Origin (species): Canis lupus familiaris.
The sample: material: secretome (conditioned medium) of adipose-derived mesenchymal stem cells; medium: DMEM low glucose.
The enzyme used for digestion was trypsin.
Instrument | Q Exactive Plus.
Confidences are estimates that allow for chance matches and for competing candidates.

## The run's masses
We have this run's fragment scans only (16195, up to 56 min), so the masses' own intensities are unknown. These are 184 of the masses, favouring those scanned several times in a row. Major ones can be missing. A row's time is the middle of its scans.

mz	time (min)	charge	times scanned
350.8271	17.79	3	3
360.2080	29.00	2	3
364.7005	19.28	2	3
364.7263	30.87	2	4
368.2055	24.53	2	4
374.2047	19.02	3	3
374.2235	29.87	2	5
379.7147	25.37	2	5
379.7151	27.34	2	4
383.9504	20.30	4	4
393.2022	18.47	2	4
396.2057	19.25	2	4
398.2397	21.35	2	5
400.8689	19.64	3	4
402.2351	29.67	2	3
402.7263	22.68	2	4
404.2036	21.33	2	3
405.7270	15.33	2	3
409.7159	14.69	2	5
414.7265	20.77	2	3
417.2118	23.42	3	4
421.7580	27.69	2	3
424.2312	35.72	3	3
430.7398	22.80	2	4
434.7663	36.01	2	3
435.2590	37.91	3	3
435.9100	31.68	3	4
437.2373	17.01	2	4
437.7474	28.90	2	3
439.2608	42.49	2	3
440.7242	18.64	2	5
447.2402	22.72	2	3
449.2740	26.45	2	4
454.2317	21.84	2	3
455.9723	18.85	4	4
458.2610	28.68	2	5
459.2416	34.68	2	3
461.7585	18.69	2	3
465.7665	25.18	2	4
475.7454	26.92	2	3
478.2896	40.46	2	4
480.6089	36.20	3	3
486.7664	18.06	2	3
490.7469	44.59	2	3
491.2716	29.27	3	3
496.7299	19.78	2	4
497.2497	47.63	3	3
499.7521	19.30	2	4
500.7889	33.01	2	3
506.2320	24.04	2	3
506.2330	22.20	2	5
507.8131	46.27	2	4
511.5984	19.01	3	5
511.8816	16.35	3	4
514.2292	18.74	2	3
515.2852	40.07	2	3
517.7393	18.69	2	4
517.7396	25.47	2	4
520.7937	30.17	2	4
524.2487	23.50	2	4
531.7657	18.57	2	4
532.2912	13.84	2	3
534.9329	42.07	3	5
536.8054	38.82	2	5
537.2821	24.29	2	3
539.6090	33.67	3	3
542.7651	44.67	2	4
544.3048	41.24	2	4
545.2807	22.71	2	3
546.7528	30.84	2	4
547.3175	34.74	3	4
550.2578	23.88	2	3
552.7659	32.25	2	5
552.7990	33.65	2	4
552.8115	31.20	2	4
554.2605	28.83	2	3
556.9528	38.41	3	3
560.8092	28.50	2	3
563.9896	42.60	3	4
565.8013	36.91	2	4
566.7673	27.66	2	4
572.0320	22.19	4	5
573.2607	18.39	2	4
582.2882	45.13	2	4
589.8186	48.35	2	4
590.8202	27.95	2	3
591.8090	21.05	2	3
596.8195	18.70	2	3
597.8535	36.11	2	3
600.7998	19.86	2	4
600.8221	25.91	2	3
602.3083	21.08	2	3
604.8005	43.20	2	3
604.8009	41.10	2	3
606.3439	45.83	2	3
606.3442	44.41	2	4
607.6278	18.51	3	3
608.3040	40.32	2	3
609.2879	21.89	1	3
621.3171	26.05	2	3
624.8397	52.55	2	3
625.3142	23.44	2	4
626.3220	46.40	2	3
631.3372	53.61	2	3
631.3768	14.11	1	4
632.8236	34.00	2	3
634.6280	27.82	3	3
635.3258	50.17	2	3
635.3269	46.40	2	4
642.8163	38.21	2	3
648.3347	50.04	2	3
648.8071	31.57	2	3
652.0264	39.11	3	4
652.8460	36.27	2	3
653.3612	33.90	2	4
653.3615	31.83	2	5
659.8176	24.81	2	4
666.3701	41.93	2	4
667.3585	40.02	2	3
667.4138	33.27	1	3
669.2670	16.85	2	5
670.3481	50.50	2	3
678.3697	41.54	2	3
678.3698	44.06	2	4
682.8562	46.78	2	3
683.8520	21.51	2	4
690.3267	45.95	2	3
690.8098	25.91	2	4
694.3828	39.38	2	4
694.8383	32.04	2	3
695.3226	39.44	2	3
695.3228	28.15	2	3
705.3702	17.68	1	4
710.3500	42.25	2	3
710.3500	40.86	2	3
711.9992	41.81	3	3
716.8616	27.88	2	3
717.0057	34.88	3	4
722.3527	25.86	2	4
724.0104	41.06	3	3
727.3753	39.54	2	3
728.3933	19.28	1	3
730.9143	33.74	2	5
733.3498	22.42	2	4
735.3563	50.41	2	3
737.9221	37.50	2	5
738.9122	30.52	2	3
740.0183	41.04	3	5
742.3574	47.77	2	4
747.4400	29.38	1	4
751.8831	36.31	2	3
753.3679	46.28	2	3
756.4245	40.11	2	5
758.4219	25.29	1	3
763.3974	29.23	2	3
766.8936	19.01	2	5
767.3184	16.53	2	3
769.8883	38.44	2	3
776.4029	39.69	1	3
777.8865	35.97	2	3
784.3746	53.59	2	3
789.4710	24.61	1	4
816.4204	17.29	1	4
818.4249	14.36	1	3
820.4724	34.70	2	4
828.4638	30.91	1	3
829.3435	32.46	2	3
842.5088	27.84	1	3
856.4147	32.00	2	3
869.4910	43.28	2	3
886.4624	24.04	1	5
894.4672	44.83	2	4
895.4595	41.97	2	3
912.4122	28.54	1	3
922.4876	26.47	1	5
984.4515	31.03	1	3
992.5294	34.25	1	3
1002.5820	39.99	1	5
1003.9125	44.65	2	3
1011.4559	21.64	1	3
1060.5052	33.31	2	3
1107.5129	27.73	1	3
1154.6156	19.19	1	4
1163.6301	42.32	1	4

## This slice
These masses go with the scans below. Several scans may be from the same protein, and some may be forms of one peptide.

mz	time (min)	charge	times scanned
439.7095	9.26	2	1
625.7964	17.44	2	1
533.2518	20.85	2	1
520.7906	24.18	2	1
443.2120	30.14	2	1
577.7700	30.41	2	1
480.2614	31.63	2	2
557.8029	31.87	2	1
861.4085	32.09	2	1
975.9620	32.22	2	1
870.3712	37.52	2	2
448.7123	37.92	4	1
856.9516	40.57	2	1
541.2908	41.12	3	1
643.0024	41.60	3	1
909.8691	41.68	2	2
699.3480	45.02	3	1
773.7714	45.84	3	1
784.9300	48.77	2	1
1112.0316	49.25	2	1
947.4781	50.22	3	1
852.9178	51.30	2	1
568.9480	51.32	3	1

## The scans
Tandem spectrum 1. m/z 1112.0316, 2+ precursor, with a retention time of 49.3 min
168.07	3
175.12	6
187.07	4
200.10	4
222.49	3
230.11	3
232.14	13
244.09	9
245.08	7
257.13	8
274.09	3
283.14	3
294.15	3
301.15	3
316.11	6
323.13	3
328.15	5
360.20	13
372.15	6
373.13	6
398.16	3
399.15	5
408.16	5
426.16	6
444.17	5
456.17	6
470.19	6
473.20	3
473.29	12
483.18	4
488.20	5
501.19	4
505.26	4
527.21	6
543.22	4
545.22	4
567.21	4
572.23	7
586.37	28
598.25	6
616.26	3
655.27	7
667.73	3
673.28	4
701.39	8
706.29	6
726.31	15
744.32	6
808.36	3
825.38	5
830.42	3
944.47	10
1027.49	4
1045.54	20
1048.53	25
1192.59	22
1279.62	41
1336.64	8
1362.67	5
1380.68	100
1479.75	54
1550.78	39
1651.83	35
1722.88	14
Sequence: GAQDEATAVTSFTNEDLLQGR - very strong
From: Laminin G domain-containing protein (A0A8C0Z470)
Ions assigned: 175.12 y1, 232.14 y2, 360.20 y3, 473.29 y4, 586.37 y5, 701.39 y6, 944.47 y8, 1045.54 y9, 1192.59 y10, 1279.62 y11, 1380.68 y12, 1479.75 y13, 1550.78 y14, 1651.83 y15, 1722.88 y16, 257.13 b3, 372.15 b4, 501.19 b5, 572.23 b6, 673.28 b7, 744.32 b8, 1362.67 y12-H2O, 483.18 b5-H2O, 655.27 b7-H2O, 726.31 b8-H2O, 825.38 b9-H2O, 473.20 a5, 200.10 internal AQ, 244.09 internal QD, 245.08 internal DE, 316.11 internal DEA, 373.13 internal QDE, 444.17 internal AQDE

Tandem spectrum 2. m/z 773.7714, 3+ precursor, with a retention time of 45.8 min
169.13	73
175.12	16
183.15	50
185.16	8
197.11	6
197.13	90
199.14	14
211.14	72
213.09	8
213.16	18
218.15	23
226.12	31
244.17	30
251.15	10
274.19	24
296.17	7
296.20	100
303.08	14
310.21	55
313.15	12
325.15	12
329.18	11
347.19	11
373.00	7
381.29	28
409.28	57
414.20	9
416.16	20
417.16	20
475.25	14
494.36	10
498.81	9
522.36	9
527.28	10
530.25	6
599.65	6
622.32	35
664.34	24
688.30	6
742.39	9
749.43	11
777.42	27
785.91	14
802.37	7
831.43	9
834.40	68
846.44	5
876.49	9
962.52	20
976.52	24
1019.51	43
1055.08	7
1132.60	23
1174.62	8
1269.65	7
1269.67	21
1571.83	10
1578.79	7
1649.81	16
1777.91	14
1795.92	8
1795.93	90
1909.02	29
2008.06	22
Sequence: LPVVLPQSTLHLGKPDFGAEAK at M+2 - very strong
From: Serine protease (PRSS23, A0A8P0TTA6)
Ions assigned: 218.15 y2, 347.19 y3, 475.25 y5, 622.32 y6, 834.40 y8, 1019.51 y10, 1132.60 y11, 1269.67 y12, 785.91 y15++, 1795.93 y17, 1909.02 y18, 211.14 b2, 310.21 b3, 409.28 b4, 522.36 b5, 329.18 y3-H2O, 1777.91 y17-H2O, 183.15 a2, 381.29 a4, 169.13 internal PV-CO, 185.16 internal VL-CO, 197.13 internal PV, 199.14 internal VV, 213.09 internal PD, 213.16 internal VL, 226.12 internal PQ, 251.15 internal LH, 296.20 internal PVV, 313.15 internal PQS, 414.20 internal PQST, 527.28 internal PQSTL, 664.34 internal PQSTLH

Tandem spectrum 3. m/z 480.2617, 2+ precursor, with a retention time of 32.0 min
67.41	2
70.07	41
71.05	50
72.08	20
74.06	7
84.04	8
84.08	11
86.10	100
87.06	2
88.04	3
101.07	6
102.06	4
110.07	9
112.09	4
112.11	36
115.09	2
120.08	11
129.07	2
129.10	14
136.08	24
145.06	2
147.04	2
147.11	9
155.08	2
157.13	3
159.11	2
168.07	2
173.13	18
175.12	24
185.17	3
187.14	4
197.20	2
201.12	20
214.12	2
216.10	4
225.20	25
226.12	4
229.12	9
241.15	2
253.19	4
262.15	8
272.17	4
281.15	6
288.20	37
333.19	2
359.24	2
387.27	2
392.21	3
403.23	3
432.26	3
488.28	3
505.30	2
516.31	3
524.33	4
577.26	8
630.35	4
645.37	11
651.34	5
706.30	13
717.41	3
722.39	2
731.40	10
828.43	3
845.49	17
Sequence: LDTNLDIR - very strong
From: Laminin G domain-containing protein (A0A8C0Z470)
Ions assigned: 175.12 y1, 288.20 y2, 403.23 y3, 516.31 y4, 630.35 y5, 731.40 y6, 229.12 b2, 828.43 y7-H2O, 201.12 a2, 74.06 imm(T), 86.10 imm(L/I), 87.06 imm(N), 88.04 imm(D), 112.09 imm(R-NH3)

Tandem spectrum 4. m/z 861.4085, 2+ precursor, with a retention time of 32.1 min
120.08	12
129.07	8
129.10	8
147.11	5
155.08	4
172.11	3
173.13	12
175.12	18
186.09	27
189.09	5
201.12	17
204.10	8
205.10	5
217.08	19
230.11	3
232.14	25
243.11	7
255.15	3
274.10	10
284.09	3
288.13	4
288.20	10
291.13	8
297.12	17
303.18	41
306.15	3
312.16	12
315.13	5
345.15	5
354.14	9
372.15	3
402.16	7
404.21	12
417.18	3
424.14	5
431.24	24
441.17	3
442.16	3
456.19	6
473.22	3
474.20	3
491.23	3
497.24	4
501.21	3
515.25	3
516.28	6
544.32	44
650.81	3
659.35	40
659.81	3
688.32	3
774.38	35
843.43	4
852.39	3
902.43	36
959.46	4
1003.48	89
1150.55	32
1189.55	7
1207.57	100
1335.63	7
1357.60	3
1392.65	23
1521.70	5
Sequence: LSEGQGFTQDDLQAGR - very strong
From: Laminin G domain-containing protein (A0A8C0Z470)
Ions assigned: 175.12 y1, 232.14 y2, 303.18 y3, 431.24 y4, 544.32 y5, 659.35 y6, 774.38 y7, 902.43 y8, 1003.48 y9, 1150.55 y10, 1207.57 y11, 1335.63 y12, 1392.65 y13, 1521.70 y14, 201.12 b2, 515.25 b5, 1189.55 y11-H2O, 659.81 y12-NH3++, 688.32 y13-NH3++, 312.16 b3-H2O, 497.24 b5-H2O, 173.13 a2, 129.07 internal AG, 186.09 internal GQ, 189.09 internal SE-CO, 205.10 internal GF, 217.08 internal SE, 230.11 internal TQ, 243.11 internal GQG, 274.10 internal SEG, 288.13 internal GFT-H2O, 297.12 internal EGQ-H2O, 306.15 internal GFT, 315.13 internal EGQ, 372.15 internal EGQG, 402.16 internal SEGQ, 120.08 imm(F)

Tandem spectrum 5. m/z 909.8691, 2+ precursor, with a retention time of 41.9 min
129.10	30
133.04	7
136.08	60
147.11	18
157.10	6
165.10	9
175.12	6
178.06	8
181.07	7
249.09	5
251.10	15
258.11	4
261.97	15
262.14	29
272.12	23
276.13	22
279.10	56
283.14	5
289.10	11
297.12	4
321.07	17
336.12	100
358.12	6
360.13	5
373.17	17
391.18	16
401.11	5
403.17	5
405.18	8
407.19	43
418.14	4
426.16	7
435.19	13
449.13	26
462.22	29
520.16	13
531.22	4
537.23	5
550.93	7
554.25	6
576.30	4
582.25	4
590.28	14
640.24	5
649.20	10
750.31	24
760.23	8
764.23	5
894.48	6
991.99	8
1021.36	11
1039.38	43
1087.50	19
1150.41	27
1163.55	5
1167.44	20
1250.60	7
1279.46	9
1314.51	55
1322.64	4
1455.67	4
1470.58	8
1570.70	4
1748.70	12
Sequence: no confident match

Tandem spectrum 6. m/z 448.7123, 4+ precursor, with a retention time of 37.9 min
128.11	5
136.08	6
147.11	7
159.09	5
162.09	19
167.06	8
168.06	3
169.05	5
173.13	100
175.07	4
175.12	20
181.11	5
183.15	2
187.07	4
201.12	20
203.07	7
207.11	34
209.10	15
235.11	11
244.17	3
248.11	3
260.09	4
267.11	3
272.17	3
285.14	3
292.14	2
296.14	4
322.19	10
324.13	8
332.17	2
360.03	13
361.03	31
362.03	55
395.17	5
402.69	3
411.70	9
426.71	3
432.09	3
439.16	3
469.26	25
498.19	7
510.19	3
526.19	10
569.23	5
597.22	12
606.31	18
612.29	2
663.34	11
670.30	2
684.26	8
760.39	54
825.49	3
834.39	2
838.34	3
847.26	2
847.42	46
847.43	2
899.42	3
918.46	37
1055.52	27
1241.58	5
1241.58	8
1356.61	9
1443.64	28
Sequence: FSLSDGEHASPGHFFR at M+1 - very strong
From: Laminin G domain-containing protein (A0A8C0Z470)
Ions assigned: 175.12 y1, 322.19 y2, 469.26 y3, 606.31 y4, 663.34 y5, 332.17 y5++, 760.39 y6, 847.42 y7, 918.46 y8, 1055.52 y9, 1241.58 y11, 1356.61 y12, 1443.64 y13, 235.11 b2, 612.29 y11-H2O++, 670.30 y12-NH3++, 207.11 a2, 173.13 internal SL-CO, 175.07 internal SD-CO, 181.11 internal HA-CO, 187.07 internal GE, 201.12 internal SL, 203.07 internal SD, 209.10 internal HA, 260.09 internal SDG, 267.11 internal EH, 285.14 internal HF, 292.14 internal PGH, 296.14 internal HAS, 324.13 internal GEH, 395.17 internal GEHA, 439.16 internal DGEH

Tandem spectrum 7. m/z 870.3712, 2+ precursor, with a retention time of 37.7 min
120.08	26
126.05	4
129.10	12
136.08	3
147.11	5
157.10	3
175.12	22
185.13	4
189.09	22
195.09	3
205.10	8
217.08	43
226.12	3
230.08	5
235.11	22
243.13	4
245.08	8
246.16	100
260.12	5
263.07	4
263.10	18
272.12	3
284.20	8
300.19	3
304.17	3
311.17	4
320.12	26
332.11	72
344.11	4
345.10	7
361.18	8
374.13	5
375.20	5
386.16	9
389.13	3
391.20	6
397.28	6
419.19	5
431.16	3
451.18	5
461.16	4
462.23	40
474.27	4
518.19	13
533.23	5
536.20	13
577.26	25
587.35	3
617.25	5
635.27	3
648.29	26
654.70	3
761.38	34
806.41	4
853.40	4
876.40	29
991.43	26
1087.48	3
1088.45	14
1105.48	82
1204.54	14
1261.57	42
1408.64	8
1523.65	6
Sequence: SEDFGVNDDLADTDAR - very strong
From: Annexin (A0A8C0Q5K3)
Ions assigned: 175.12 y1, 246.16 y2, 361.18 y3, 462.23 y4, 577.26 y5, 648.29 y6, 761.38 y7, 876.40 y8, 991.43 y9, 1105.48 y10, 1204.54 y11, 1261.57 y12, 1408.64 y13, 217.08 b2, 332.11 b3, 536.20 b5, 635.27 b6, 1088.45 y10-NH3, 461.16 b4-H2O, 518.19 b5-H2O, 617.25 b6-H2O, 189.09 a2, 129.10 internal GV-CO, 157.10 internal GV, 185.13 internal LA, 205.10 internal FG, 230.08 internal ND, 235.11 internal DF-CO, 245.08 internal ED, 263.10 internal DF, 304.17 internal FGV, 320.12 internal DFG, 345.10 internal NDD, 419.19 internal DFGV, 120.08 imm(F)

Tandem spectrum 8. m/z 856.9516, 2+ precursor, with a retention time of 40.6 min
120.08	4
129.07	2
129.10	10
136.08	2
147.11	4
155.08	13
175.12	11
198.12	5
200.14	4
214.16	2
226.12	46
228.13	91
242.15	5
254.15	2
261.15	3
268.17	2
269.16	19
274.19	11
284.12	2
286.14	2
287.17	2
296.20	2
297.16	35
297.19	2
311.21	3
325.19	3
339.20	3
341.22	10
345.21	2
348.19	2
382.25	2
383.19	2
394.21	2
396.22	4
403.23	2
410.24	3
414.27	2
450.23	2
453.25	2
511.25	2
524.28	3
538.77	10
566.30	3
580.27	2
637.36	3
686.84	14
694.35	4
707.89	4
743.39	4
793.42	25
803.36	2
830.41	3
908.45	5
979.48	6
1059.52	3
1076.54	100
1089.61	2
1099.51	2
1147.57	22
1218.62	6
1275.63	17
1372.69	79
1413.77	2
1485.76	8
Sequence: VQLPGAAPADVQYEVR - very strong
From: Laminin G domain-containing protein (A0A8C0Z470)
Ions assigned: 175.12 y1, 274.19 y2, 403.23 y3, 566.30 y4, 694.35 y5, 793.42 y6, 908.45 y7, 979.48 y8, 1076.54 y9, 538.77 y9++, 1147.57 y10, 1218.62 y11, 1275.63 y12, 1372.69 y13, 686.84 y13++, 1485.76 y14, 743.39 y14++, 228.13 b2, 341.22 b3, 637.36 b7, 1059.52 y9-NH3, 200.14 a2, 129.07 internal GA, 155.08 internal PG, 214.16 internal QL-CO, 226.12 internal PGA, 242.15 internal QL, 268.17 internal LPG, 284.12 internal PAD, 286.14 internal ADV, 297.16 internal PGAA, 339.20 internal QLP, 383.19 internal PADV, 394.21 internal PGAAP, 396.22 internal QLPG, 511.25 internal PADVQ, 136.08 imm(Y)

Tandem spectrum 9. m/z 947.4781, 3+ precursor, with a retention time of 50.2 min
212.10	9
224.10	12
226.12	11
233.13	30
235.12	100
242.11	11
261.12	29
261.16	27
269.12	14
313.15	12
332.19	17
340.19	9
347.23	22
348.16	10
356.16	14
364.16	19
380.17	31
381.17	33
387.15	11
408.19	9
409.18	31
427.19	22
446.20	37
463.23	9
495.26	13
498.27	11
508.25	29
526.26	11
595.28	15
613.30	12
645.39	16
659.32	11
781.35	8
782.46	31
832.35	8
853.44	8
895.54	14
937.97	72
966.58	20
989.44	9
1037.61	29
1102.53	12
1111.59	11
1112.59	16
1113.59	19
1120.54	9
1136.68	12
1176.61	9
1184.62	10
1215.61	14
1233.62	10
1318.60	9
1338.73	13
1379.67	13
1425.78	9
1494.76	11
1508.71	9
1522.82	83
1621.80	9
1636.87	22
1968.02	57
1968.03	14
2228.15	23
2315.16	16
Sequence: GGPGSAVSPYPSFNPSSDVAALHNAITVK - very strong
From: Annexin (A0A8C0Q5K3)
Ions assigned: 347.23 y3, 645.39 y6, 782.46 y7, 895.54 y8, 966.58 y9, 1037.61 y10, 1136.68 y11, 1338.73 y13, 1425.78 y14, 1522.82 y15, 1636.87 y16, 1968.02 y19, 2228.15 y21, 2315.16 y22, 212.10 b3, 269.12 b4, 356.16 b5, 427.19 b6, 526.26 b7, 613.30 b8, 1318.60 b14, 409.18 b6-H2O, 508.25 b7-H2O, 595.28 b8-H2O, 498.27 a7, 224.10 internal PGS-H2O, 233.13 internal PY-CO, 242.11 internal PGS, 261.12 internal PY, 313.15 internal PGSA, 348.16 internal SPY, 387.15 internal PSSD, 446.20 internal PSFN

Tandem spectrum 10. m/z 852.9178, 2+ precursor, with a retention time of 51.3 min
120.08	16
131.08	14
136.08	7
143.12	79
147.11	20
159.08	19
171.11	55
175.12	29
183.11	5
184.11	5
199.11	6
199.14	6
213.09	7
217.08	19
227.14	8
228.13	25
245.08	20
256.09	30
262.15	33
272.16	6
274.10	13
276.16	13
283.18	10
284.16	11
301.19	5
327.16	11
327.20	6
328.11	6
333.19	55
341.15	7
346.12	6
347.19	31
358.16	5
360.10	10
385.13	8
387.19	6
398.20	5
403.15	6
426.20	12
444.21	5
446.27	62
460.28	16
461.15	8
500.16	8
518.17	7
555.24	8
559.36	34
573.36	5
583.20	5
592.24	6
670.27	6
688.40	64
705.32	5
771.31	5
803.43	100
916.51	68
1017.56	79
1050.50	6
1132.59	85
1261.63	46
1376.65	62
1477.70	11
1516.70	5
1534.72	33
Sequence: GLGTDEDTLDEILASR - very strong
From: Annexin (A0A8C0Q5K3)
Ions assigned: 175.12 y1, 262.15 y2, 333.19 y3, 446.27 y4, 559.36 y5, 688.40 y6, 803.43 y7, 916.51 y8, 1017.56 y9, 1132.59 y10, 1261.63 y11, 1376.65 y12, 1477.70 y13, 1534.72 y14, 171.11 b2, 228.13 b3, 444.21 b5, 1516.70 y14-H2O, 426.20 b5-H2O, 555.24 b6-H2O, 670.27 b7-H2O, 771.31 b8-H2O, 143.12 a2, 131.08 internal GT-CO, 159.08 internal GT, 217.08 internal TD, 245.08 internal DE, 256.09 internal GTD-H2O, 272.16 internal LGT, 274.10 internal GTD, 328.11 internal TDE-H2O, 346.12 internal TDE, 358.16 internal LDE, 360.10 internal DED, 387.19 internal LGTD, 403.15 internal GTDE, 461.15 internal TDED

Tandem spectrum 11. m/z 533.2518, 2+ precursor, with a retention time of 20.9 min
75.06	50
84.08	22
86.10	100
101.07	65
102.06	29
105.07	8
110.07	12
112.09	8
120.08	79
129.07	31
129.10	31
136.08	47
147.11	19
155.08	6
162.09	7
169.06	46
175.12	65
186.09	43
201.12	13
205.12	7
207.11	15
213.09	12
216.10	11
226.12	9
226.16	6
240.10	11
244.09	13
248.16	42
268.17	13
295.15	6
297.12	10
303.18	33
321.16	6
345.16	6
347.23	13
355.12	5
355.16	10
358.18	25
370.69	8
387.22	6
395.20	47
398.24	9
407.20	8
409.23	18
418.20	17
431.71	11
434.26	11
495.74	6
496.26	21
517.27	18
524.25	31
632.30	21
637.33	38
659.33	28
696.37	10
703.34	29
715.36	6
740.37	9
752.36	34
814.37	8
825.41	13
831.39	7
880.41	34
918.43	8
Sequence: FSQADVDAGR - very strong
From: Laminin G domain-containing protein (A0A8C0Z470)
Ions assigned: 175.12 y1, 303.18 y3, 418.20 y4, 517.27 y5, 632.30 y6, 703.34 y7, 831.39 y8, 918.43 y9, 814.37 y8-NH3, 407.20 y8-H2O++, 345.16 b3-H2O, 207.11 a2, 524.25 prec-H2O++, 244.09 internal DAG, 101.07 imm(Q), 112.09 imm(R-NH3), 120.08 imm(F)

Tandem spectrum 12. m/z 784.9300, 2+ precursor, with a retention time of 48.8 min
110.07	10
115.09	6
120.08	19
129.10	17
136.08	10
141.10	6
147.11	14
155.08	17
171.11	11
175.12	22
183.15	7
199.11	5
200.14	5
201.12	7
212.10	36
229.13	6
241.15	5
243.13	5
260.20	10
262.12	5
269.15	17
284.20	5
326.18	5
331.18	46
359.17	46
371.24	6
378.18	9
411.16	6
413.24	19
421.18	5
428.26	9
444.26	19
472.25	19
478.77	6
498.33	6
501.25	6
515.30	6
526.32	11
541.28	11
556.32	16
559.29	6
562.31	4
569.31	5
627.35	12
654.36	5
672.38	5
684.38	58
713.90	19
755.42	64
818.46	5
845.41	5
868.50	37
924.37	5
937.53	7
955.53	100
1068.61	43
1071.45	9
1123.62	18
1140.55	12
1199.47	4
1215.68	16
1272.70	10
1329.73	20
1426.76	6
Sequence: AAPGGFLSLAGAGAGPVR - very strong
From: Laminin G domain-containing protein (A0A8C0Z470)
Ions assigned: 175.12 y1, 371.24 y3, 428.26 y4, 556.32 y6, 627.35 y7, 684.38 y8, 755.42 y9, 868.50 y10, 955.53 y11, 1068.61 y12, 1215.68 y13, 1272.70 y14, 1329.73 y15, 713.90 y16++, 501.25 b6, 937.53 y11-H2O, 115.09 a2, 155.08 internal PG, 201.12 internal LS, 212.10 internal PGG, 262.12 internal GGF, 359.17 internal PGGF, 472.25 internal PGGFL, 559.29 internal PGGFLS, 120.08 imm(F)

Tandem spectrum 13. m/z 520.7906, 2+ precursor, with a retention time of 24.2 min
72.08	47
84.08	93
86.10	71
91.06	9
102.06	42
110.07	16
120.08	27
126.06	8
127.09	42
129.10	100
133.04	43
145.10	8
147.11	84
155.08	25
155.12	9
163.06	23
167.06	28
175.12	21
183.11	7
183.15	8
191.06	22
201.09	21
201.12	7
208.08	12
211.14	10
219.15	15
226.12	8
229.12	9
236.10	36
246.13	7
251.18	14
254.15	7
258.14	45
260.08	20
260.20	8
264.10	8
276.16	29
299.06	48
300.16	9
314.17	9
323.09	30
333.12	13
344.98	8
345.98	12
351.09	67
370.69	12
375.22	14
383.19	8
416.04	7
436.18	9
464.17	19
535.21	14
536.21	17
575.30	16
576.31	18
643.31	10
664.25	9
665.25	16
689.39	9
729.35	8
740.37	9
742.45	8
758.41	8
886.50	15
Sequence: GPGSSGPQILK - strong
From: Integrin subunit alpha 5 (ITGA5, A0A8I3S2B2)
Ions assigned: 147.11 y1, 260.20 y2, 742.45 y7, 886.50 y9, 155.08 b2, 129.10 y1-H2O, 127.09 a2, 84.08 imm(K-NH3), 86.10 imm(L/I)

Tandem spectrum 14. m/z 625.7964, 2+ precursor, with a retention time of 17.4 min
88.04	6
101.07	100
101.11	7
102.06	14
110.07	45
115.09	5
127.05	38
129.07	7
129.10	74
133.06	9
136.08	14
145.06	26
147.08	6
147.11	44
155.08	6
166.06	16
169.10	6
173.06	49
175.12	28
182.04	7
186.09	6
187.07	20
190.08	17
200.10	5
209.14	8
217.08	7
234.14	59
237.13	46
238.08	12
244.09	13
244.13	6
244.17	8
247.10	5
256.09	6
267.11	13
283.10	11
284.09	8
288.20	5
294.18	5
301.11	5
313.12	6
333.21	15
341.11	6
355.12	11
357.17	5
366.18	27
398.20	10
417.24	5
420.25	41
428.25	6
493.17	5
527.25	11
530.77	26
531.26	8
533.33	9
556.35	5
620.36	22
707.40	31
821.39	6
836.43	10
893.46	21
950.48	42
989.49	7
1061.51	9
Sequence: GDQGGESSLSVSK - very strong
From: Semaphorin-7A (SEMA7A, A0A8C0N792)
Ions assigned: 147.11 y1, 234.14 y2, 333.21 y3, 420.25 y4, 533.33 y5, 620.36 y6, 707.40 y7, 836.43 y8, 893.46 y9, 950.48 y10, 173.06 b2, 301.11 b3, 129.10 y1-H2O, 1061.51 y11-NH3, 530.77 y11-H2O++, 531.26 y11-NH3++, 283.10 b3-H2O, 284.09 b3-NH3, 341.11 b4-NH3, 145.06 a2, 244.09 internal GGE, 88.04 imm(D), 101.07 imm(Q), 101.11 imm(K), 102.06 imm(E)

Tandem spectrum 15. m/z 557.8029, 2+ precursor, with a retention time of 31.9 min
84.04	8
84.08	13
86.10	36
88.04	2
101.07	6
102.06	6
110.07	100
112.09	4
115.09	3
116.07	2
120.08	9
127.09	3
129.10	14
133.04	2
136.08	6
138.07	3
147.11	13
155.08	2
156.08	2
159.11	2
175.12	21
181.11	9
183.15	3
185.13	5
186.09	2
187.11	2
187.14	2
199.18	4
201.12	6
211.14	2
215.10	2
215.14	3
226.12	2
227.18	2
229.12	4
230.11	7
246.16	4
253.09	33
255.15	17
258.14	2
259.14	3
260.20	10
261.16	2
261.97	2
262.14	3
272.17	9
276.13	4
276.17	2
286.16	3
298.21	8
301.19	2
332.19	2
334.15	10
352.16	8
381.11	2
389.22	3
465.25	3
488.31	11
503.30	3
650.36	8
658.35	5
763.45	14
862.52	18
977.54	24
Sequence: HDVLFQVTR - very strong
From: Laminin G domain-containing protein (A0A8C0Z470)
Ions assigned: 175.12 y1, 276.17 y2, 503.30 y4, 650.36 y5, 763.45 y6, 862.52 y7, 977.54 y8, 253.09 b2, 352.16 b3, 465.25 b4, 259.14 y2-NH3, 334.15 b3-H2O, 187.11 internal DV-CO, 201.12 internal VT, 215.10 internal DV, 276.13 internal FQ, 389.22 internal LFQ, 84.04 imm(Q-NH3), 86.10 imm(L/I), 88.04 imm(D), 101.07 imm(Q), 110.07 imm(H), 112.09 imm(R-NH3), 120.08 imm(F)

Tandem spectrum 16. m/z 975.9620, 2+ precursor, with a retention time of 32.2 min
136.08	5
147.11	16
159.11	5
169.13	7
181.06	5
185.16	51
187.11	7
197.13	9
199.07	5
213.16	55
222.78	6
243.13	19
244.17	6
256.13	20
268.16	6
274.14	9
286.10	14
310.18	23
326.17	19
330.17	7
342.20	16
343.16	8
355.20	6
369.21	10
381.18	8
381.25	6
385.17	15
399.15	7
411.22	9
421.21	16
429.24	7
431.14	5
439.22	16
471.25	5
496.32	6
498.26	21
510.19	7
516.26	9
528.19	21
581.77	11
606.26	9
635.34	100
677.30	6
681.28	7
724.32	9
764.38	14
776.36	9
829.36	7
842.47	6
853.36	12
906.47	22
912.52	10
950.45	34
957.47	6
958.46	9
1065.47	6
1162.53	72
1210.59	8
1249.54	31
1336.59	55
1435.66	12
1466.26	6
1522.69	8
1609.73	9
Sequence: VLESSVSSPDGEEPVEYK - very strong
From: Integrin subunit alpha 5 (ITGA5, A0A8I3S2B2)
Ions assigned: 147.11 y1, 310.18 y2, 439.22 y3, 635.34 y5, 764.38 y6, 950.45 y8, 1065.47 y9, 1162.53 y10, 581.77 y10++, 1249.54 y11, 1336.59 y12, 1435.66 y13, 1522.69 y14, 1609.73 y15, 213.16 b2, 342.20 b3, 429.24 b4, 516.26 b5, 421.21 y3-H2O, 411.22 b4-H2O, 498.26 b5-H2O, 185.16 a2, 159.11 internal SV-CO, 169.13 internal PV-CO, 187.11 internal SV, 197.13 internal PV, 243.13 internal LE, 256.13 internal SSV-H2O, 274.14 internal SSV, 326.17 internal EPV, 330.17 internal LES, 399.15 internal PDGE, 431.14 internal DGEE, 528.19 internal PDGEE, 136.08 imm(Y)

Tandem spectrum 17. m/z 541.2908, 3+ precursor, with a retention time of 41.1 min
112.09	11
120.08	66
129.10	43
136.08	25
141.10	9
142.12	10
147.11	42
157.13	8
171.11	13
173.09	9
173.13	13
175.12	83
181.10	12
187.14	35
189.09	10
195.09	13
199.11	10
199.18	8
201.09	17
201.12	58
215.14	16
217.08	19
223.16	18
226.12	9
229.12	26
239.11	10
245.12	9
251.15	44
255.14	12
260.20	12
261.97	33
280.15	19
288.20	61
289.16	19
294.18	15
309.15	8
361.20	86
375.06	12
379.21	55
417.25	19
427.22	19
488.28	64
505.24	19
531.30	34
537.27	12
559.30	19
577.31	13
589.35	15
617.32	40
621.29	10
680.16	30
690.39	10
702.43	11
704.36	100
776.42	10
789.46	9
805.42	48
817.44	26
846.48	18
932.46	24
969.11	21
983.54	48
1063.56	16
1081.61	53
Sequence: HLQPTLDLSEAELR - very strong
From: Laminin G domain-containing protein (A0A8C0Z470)
Ions assigned: 175.12 y1, 288.20 y2, 417.25 y3, 488.28 y4, 617.32 y5, 704.36 y6, 817.44 y7, 932.46 y8, 251.15 b2, 379.21 b3, 577.31 b5, 289.16 b5++, 690.39 b6, 805.42 b7, 361.20 b3-H2O, 559.30 b5-H2O, 280.15 b5-H2O++, 223.16 a2, 171.11 internal PT-CO, 173.09 internal EA-CO, 173.13 internal LS-CO, 181.10 internal PT-H2O, 187.14 internal TL-CO, 189.09 internal SE-CO, 199.11 internal PT, 201.09 internal EA, 201.12 internal LS, 215.14 internal TL, 217.08 internal SE, 226.12 internal QP, 229.12 internal LD, 427.22 internal PTLD, 112.09 imm(R-NH3)

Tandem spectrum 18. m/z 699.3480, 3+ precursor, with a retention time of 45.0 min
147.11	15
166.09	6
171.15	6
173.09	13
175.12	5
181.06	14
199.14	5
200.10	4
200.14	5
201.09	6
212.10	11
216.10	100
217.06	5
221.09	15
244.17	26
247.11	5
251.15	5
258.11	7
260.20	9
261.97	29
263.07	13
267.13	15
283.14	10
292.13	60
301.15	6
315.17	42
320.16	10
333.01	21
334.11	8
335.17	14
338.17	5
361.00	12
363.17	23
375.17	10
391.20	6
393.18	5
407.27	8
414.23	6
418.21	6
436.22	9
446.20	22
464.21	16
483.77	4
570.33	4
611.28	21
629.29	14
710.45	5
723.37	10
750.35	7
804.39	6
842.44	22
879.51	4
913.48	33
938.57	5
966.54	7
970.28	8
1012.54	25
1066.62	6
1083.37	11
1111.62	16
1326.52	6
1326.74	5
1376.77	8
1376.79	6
Sequence: M[Oxidation]DAEQEPNVQLDHLSLLK - strong
From: Nucleobindin-1 (NUCB1, A0A8C0PVG8)
Ions assigned: 147.11 y1, 260.20 y2, 710.45 y6, 938.57 y8, 1066.62 y9, 1376.79 y12, 263.07 b2, 334.11 b3

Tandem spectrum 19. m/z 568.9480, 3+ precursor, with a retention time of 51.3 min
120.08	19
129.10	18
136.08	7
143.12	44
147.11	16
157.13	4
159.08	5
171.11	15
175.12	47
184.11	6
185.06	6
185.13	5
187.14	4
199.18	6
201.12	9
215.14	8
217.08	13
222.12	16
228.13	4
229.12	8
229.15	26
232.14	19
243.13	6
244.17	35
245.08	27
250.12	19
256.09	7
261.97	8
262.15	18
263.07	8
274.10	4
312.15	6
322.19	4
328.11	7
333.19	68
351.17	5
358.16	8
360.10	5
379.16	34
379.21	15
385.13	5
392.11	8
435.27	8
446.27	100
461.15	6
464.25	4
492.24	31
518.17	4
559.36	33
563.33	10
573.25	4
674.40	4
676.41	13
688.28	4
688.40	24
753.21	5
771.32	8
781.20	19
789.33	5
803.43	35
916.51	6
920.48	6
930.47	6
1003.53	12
Same neutral mass as scan 10, in a different charge state and at about the same time. Shared peaks include that scan's y1, y2, y3, y4, y5, y6, y7 and y8.
Sequence: GLGTDEDTLDEILASR - very strong
From: Annexin (A0A8C0Q5K3)
Ions assigned: 175.12 y1, 262.15 y2, 333.19 y3, 446.27 y4, 559.36 y5, 688.40 y6, 803.43 y7, 916.51 y8, 171.11 b2, 228.13 b3, 573.25 b6, 688.28 b7, 789.33 b8, 771.32 b8-H2O, 143.12 a2, 157.13 internal LA-CO, 159.08 internal GT, 185.13 internal LA, 187.14 internal TL-CO, 201.12 internal LD-CO, 215.14 internal TL, 217.08 internal TD, 229.12 internal LD, 243.13 internal EI, 245.08 internal DE, 256.09 internal GTD-H2O, 274.10 internal GTD, 358.16 internal LDE, 360.10 internal DED, 461.15 internal TDED

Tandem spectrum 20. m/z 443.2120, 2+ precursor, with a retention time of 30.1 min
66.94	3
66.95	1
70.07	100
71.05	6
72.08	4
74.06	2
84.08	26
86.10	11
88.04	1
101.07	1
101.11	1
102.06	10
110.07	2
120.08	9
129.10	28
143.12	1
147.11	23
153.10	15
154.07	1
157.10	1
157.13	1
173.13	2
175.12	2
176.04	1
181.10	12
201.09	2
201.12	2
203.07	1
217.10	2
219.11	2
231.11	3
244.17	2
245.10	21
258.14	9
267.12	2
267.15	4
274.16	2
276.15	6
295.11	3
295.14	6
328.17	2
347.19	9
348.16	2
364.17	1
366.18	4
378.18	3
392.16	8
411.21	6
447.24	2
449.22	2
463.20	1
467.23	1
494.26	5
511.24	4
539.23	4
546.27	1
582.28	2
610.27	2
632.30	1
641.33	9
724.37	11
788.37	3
Sequence: PM[Oxidation]FFAEK - strong; else P[Oxidation]MFFAEK - very weak
These differ only in where the modification sits.
From: Annexin (A0A8C0Q5K3)
Ions assigned, assuming the first: 147.11 y1, 276.15 y2, 347.19 y3, 494.26 y4, 641.33 y5, 245.10 b2, 392.16 b3, 539.23 b4, 610.27 b5, 129.10 y1-H2O, 258.14 y2-H2O, 724.37 y6-CH4SO, 181.10 b2-CH4SO, 328.17 b3-CH4SO, 546.27 b5-CH4SO, 217.10 a2, 364.17 a3, 511.24 a4, 582.28 a5, 411.21 prec-CH4SO++, 201.09 internal AE, 219.11 internal FA, 267.12 internal M[Oxidation]F-CO, 267.15 internal FF-CO, 295.11 internal M[Oxidation]F, 295.14 internal FF, 348.16 internal FAE, 366.18 internal FFA, 70.07 imm(P), 84.08 imm(K-NH3), 101.11 imm(K), 102.06 imm(E), 120.08 imm(F)

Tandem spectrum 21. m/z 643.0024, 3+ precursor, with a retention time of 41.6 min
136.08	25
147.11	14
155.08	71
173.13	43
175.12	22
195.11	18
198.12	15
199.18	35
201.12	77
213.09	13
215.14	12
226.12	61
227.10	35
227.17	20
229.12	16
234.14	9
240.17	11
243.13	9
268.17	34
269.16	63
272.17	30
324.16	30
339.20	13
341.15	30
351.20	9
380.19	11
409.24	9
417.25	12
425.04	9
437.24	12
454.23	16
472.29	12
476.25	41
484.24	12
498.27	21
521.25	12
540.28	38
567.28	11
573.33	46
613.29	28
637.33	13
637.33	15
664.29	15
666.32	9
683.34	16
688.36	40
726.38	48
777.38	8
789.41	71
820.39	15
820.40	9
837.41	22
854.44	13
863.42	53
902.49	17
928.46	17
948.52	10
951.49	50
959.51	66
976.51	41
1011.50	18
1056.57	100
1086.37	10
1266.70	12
Sequence: KAPDQPPELPQLDTQHL - very strong
From: Nucleobindin-1 (NUCB1, A0A8C0PVG8)
Ions assigned: 269.16 y2, 498.27 y4, 613.29 y5, 726.38 y6, 854.44 y7, 951.49 y8, 476.25 y8++, 540.28 b5, 637.33 b6, 863.42 b8, 976.51 b9, 380.19 y3-NH3, 837.41 y7-NH3, 948.52 a9, 637.33 prec-NH3+++, 324.16 internal PPE, 339.20 internal LPQ, 341.15 internal PDQ, 437.24 internal PPEL, 454.23 internal PQLD, 664.29 internal PDQPPE, 683.34 internal PQLDTQ
Looks chimeric with: DIPGLTDTTVPR (2+), giving 175.12 y1, 229.12 b2, 272.17 y2, 472.29 y4, 573.33 y5, 688.36 y6, 789.41 y7, 902.49 y8, 959.51 y9, 1056.57 y10

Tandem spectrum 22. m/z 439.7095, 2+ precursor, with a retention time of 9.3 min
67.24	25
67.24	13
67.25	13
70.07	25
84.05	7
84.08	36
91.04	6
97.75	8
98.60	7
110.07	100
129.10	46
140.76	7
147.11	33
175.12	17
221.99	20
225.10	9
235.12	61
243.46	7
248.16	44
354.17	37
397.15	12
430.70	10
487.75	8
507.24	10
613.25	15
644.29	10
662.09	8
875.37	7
Sequence: HPHSGDTK - strong
From: Death associated protein (DAP, A0A8I3PAX5)
Ions assigned: 147.11 y1, 248.16 y2, 507.24 y5, 644.29 y6, 235.12 b2, 129.10 y1-H2O, 354.17 b3-H2O, 613.25 b6-H2O, 430.70 prec-H2O++, 225.10 internal HS, 397.15 internal HSGD, 70.07 imm(P), 84.08 imm(K-NH3), 110.07 imm(H)

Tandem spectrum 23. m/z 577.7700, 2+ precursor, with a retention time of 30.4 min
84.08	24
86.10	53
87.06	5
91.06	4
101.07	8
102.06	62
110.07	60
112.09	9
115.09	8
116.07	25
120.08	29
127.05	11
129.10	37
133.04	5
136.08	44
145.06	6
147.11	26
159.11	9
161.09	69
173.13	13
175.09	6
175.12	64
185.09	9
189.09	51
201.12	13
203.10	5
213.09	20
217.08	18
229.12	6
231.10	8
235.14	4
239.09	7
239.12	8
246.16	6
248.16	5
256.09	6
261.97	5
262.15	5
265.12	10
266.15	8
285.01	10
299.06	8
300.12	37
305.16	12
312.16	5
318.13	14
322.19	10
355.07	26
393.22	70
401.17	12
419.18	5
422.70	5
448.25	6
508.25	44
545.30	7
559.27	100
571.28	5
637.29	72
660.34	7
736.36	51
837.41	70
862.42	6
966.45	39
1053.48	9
Sequence: TSETVEDAFR - very strong
From: Laminin G domain-containing protein (A0A8C0Z470)
Ions assigned: 175.12 y1, 322.19 y2, 393.22 y3, 508.25 y4, 637.29 y5, 736.36 y6, 837.41 y7, 966.45 y8, 1053.48 y9, 189.09 b2, 318.13 b3, 419.18 b4, 305.16 y2-NH3, 300.12 b3-H2O, 401.17 b4-H2O, 161.09 a2, 173.13 internal TV-CO, 201.12 internal TV, 203.10 internal ET-CO, 213.09 internal ET-H2O, 217.08 internal SE, 231.10 internal ET, 102.06 imm(E), 112.09 imm(R-NH3), 120.08 imm(F)

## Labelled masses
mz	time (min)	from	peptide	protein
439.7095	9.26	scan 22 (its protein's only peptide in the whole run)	HPHSGDTK	DAP (rests on one peptide)
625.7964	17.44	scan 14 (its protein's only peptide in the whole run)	GDQGGESSLSVSK	SEMA7A (rests on one peptide)
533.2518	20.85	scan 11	FSQADVDAGR	Laminin G domain-containing protein (A0A8C0Z470)
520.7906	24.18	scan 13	GPGSSGPQILK	ITGA5
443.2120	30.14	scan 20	PM[Oxidation]FFAEK (site uncertain)	Annexin (A0A8C0Q5K3)
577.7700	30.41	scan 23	TSETVEDAFR	Laminin G domain-containing protein (A0A8C0Z470)
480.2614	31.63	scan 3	LDTNLDIR	Laminin G domain-containing protein (A0A8C0Z470)
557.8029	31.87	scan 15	HDVLFQVTR	Laminin G domain-containing protein (A0A8C0Z470)
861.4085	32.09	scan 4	LSEGQGFTQDDLQAGR	Laminin G domain-containing protein (A0A8C0Z470)
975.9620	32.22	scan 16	VLESSVSSPDGEEPVEYK	ITGA5
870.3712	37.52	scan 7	SEDFGVNDDLADTDAR	Annexin (A0A8C0Q5K3)
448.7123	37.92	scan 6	FSLSDGEHASPGHFFR at M+1	Laminin G domain-containing protein (A0A8C0Z470)
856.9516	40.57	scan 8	VQLPGAAPADVQYEVR	Laminin G domain-containing protein (A0A8C0Z470)
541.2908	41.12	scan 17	HLQPTLDLSEAELR	Laminin G domain-containing protein (A0A8C0Z470)
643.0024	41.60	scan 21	KAPDQPPELPQLDTQHL	NUCB1
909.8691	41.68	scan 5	not assigned	-
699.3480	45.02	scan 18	M[Oxidation]DAEQEPNVQLDHLSLLK	NUCB1
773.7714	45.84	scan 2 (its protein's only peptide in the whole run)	LPVVLPQSTLHLGKPDFGAEAK at M+2	PRSS23 (rests on one peptide)
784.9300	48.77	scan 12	AAPGGFLSLAGAGAGPVR	Laminin G domain-containing protein (A0A8C0Z470)
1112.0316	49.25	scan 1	GAQDEATAVTSFTNEDLLQGR	Laminin G domain-containing protein (A0A8C0Z470)
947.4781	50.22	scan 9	GGPGSAVSPYPSFNPSSDVAALHNAITVK	Annexin (A0A8C0Q5K3)
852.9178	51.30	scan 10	GLGTDEDTLDEILASR	Annexin (A0A8C0Q5K3)
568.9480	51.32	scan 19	GLGTDEDTLDEILASR	Annexin (A0A8C0Q5K3)

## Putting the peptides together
- Scans 1, 3, 4, 6, 8, 11, 12, 15, 17 and 23: 10 peptides of Laminin G domain-containing protein (A0A8C0Z470). These scans cover residues 437-450, 815-830, 839-848, 923-943, 1126-1133, 1532-1547, 1719-1727, 1829-1844, 1846-1863 and 1865-1874 of its 2281 residues.
- Scans 7, 9, 10, 19 and 20: 4 peptides of Annexin (A0A8C0Q5K3). These scans cover residues 52-80, 151-166, 211-226 and 297-303 of its 367 residues.
- Scans 13 and 16: 2 peptides of Integrin subunit alpha 5 (ITGA5, A0A8I3S2B2). These scans cover residues 122-139 and 904-914 of its 1053 residues.
- Scans 18 and 21: 2 peptides of Nucleobindin-1 (NUCB1, A0A8C0PVG8). These scans cover residues 116-133 and 441-457 of its 457 residues.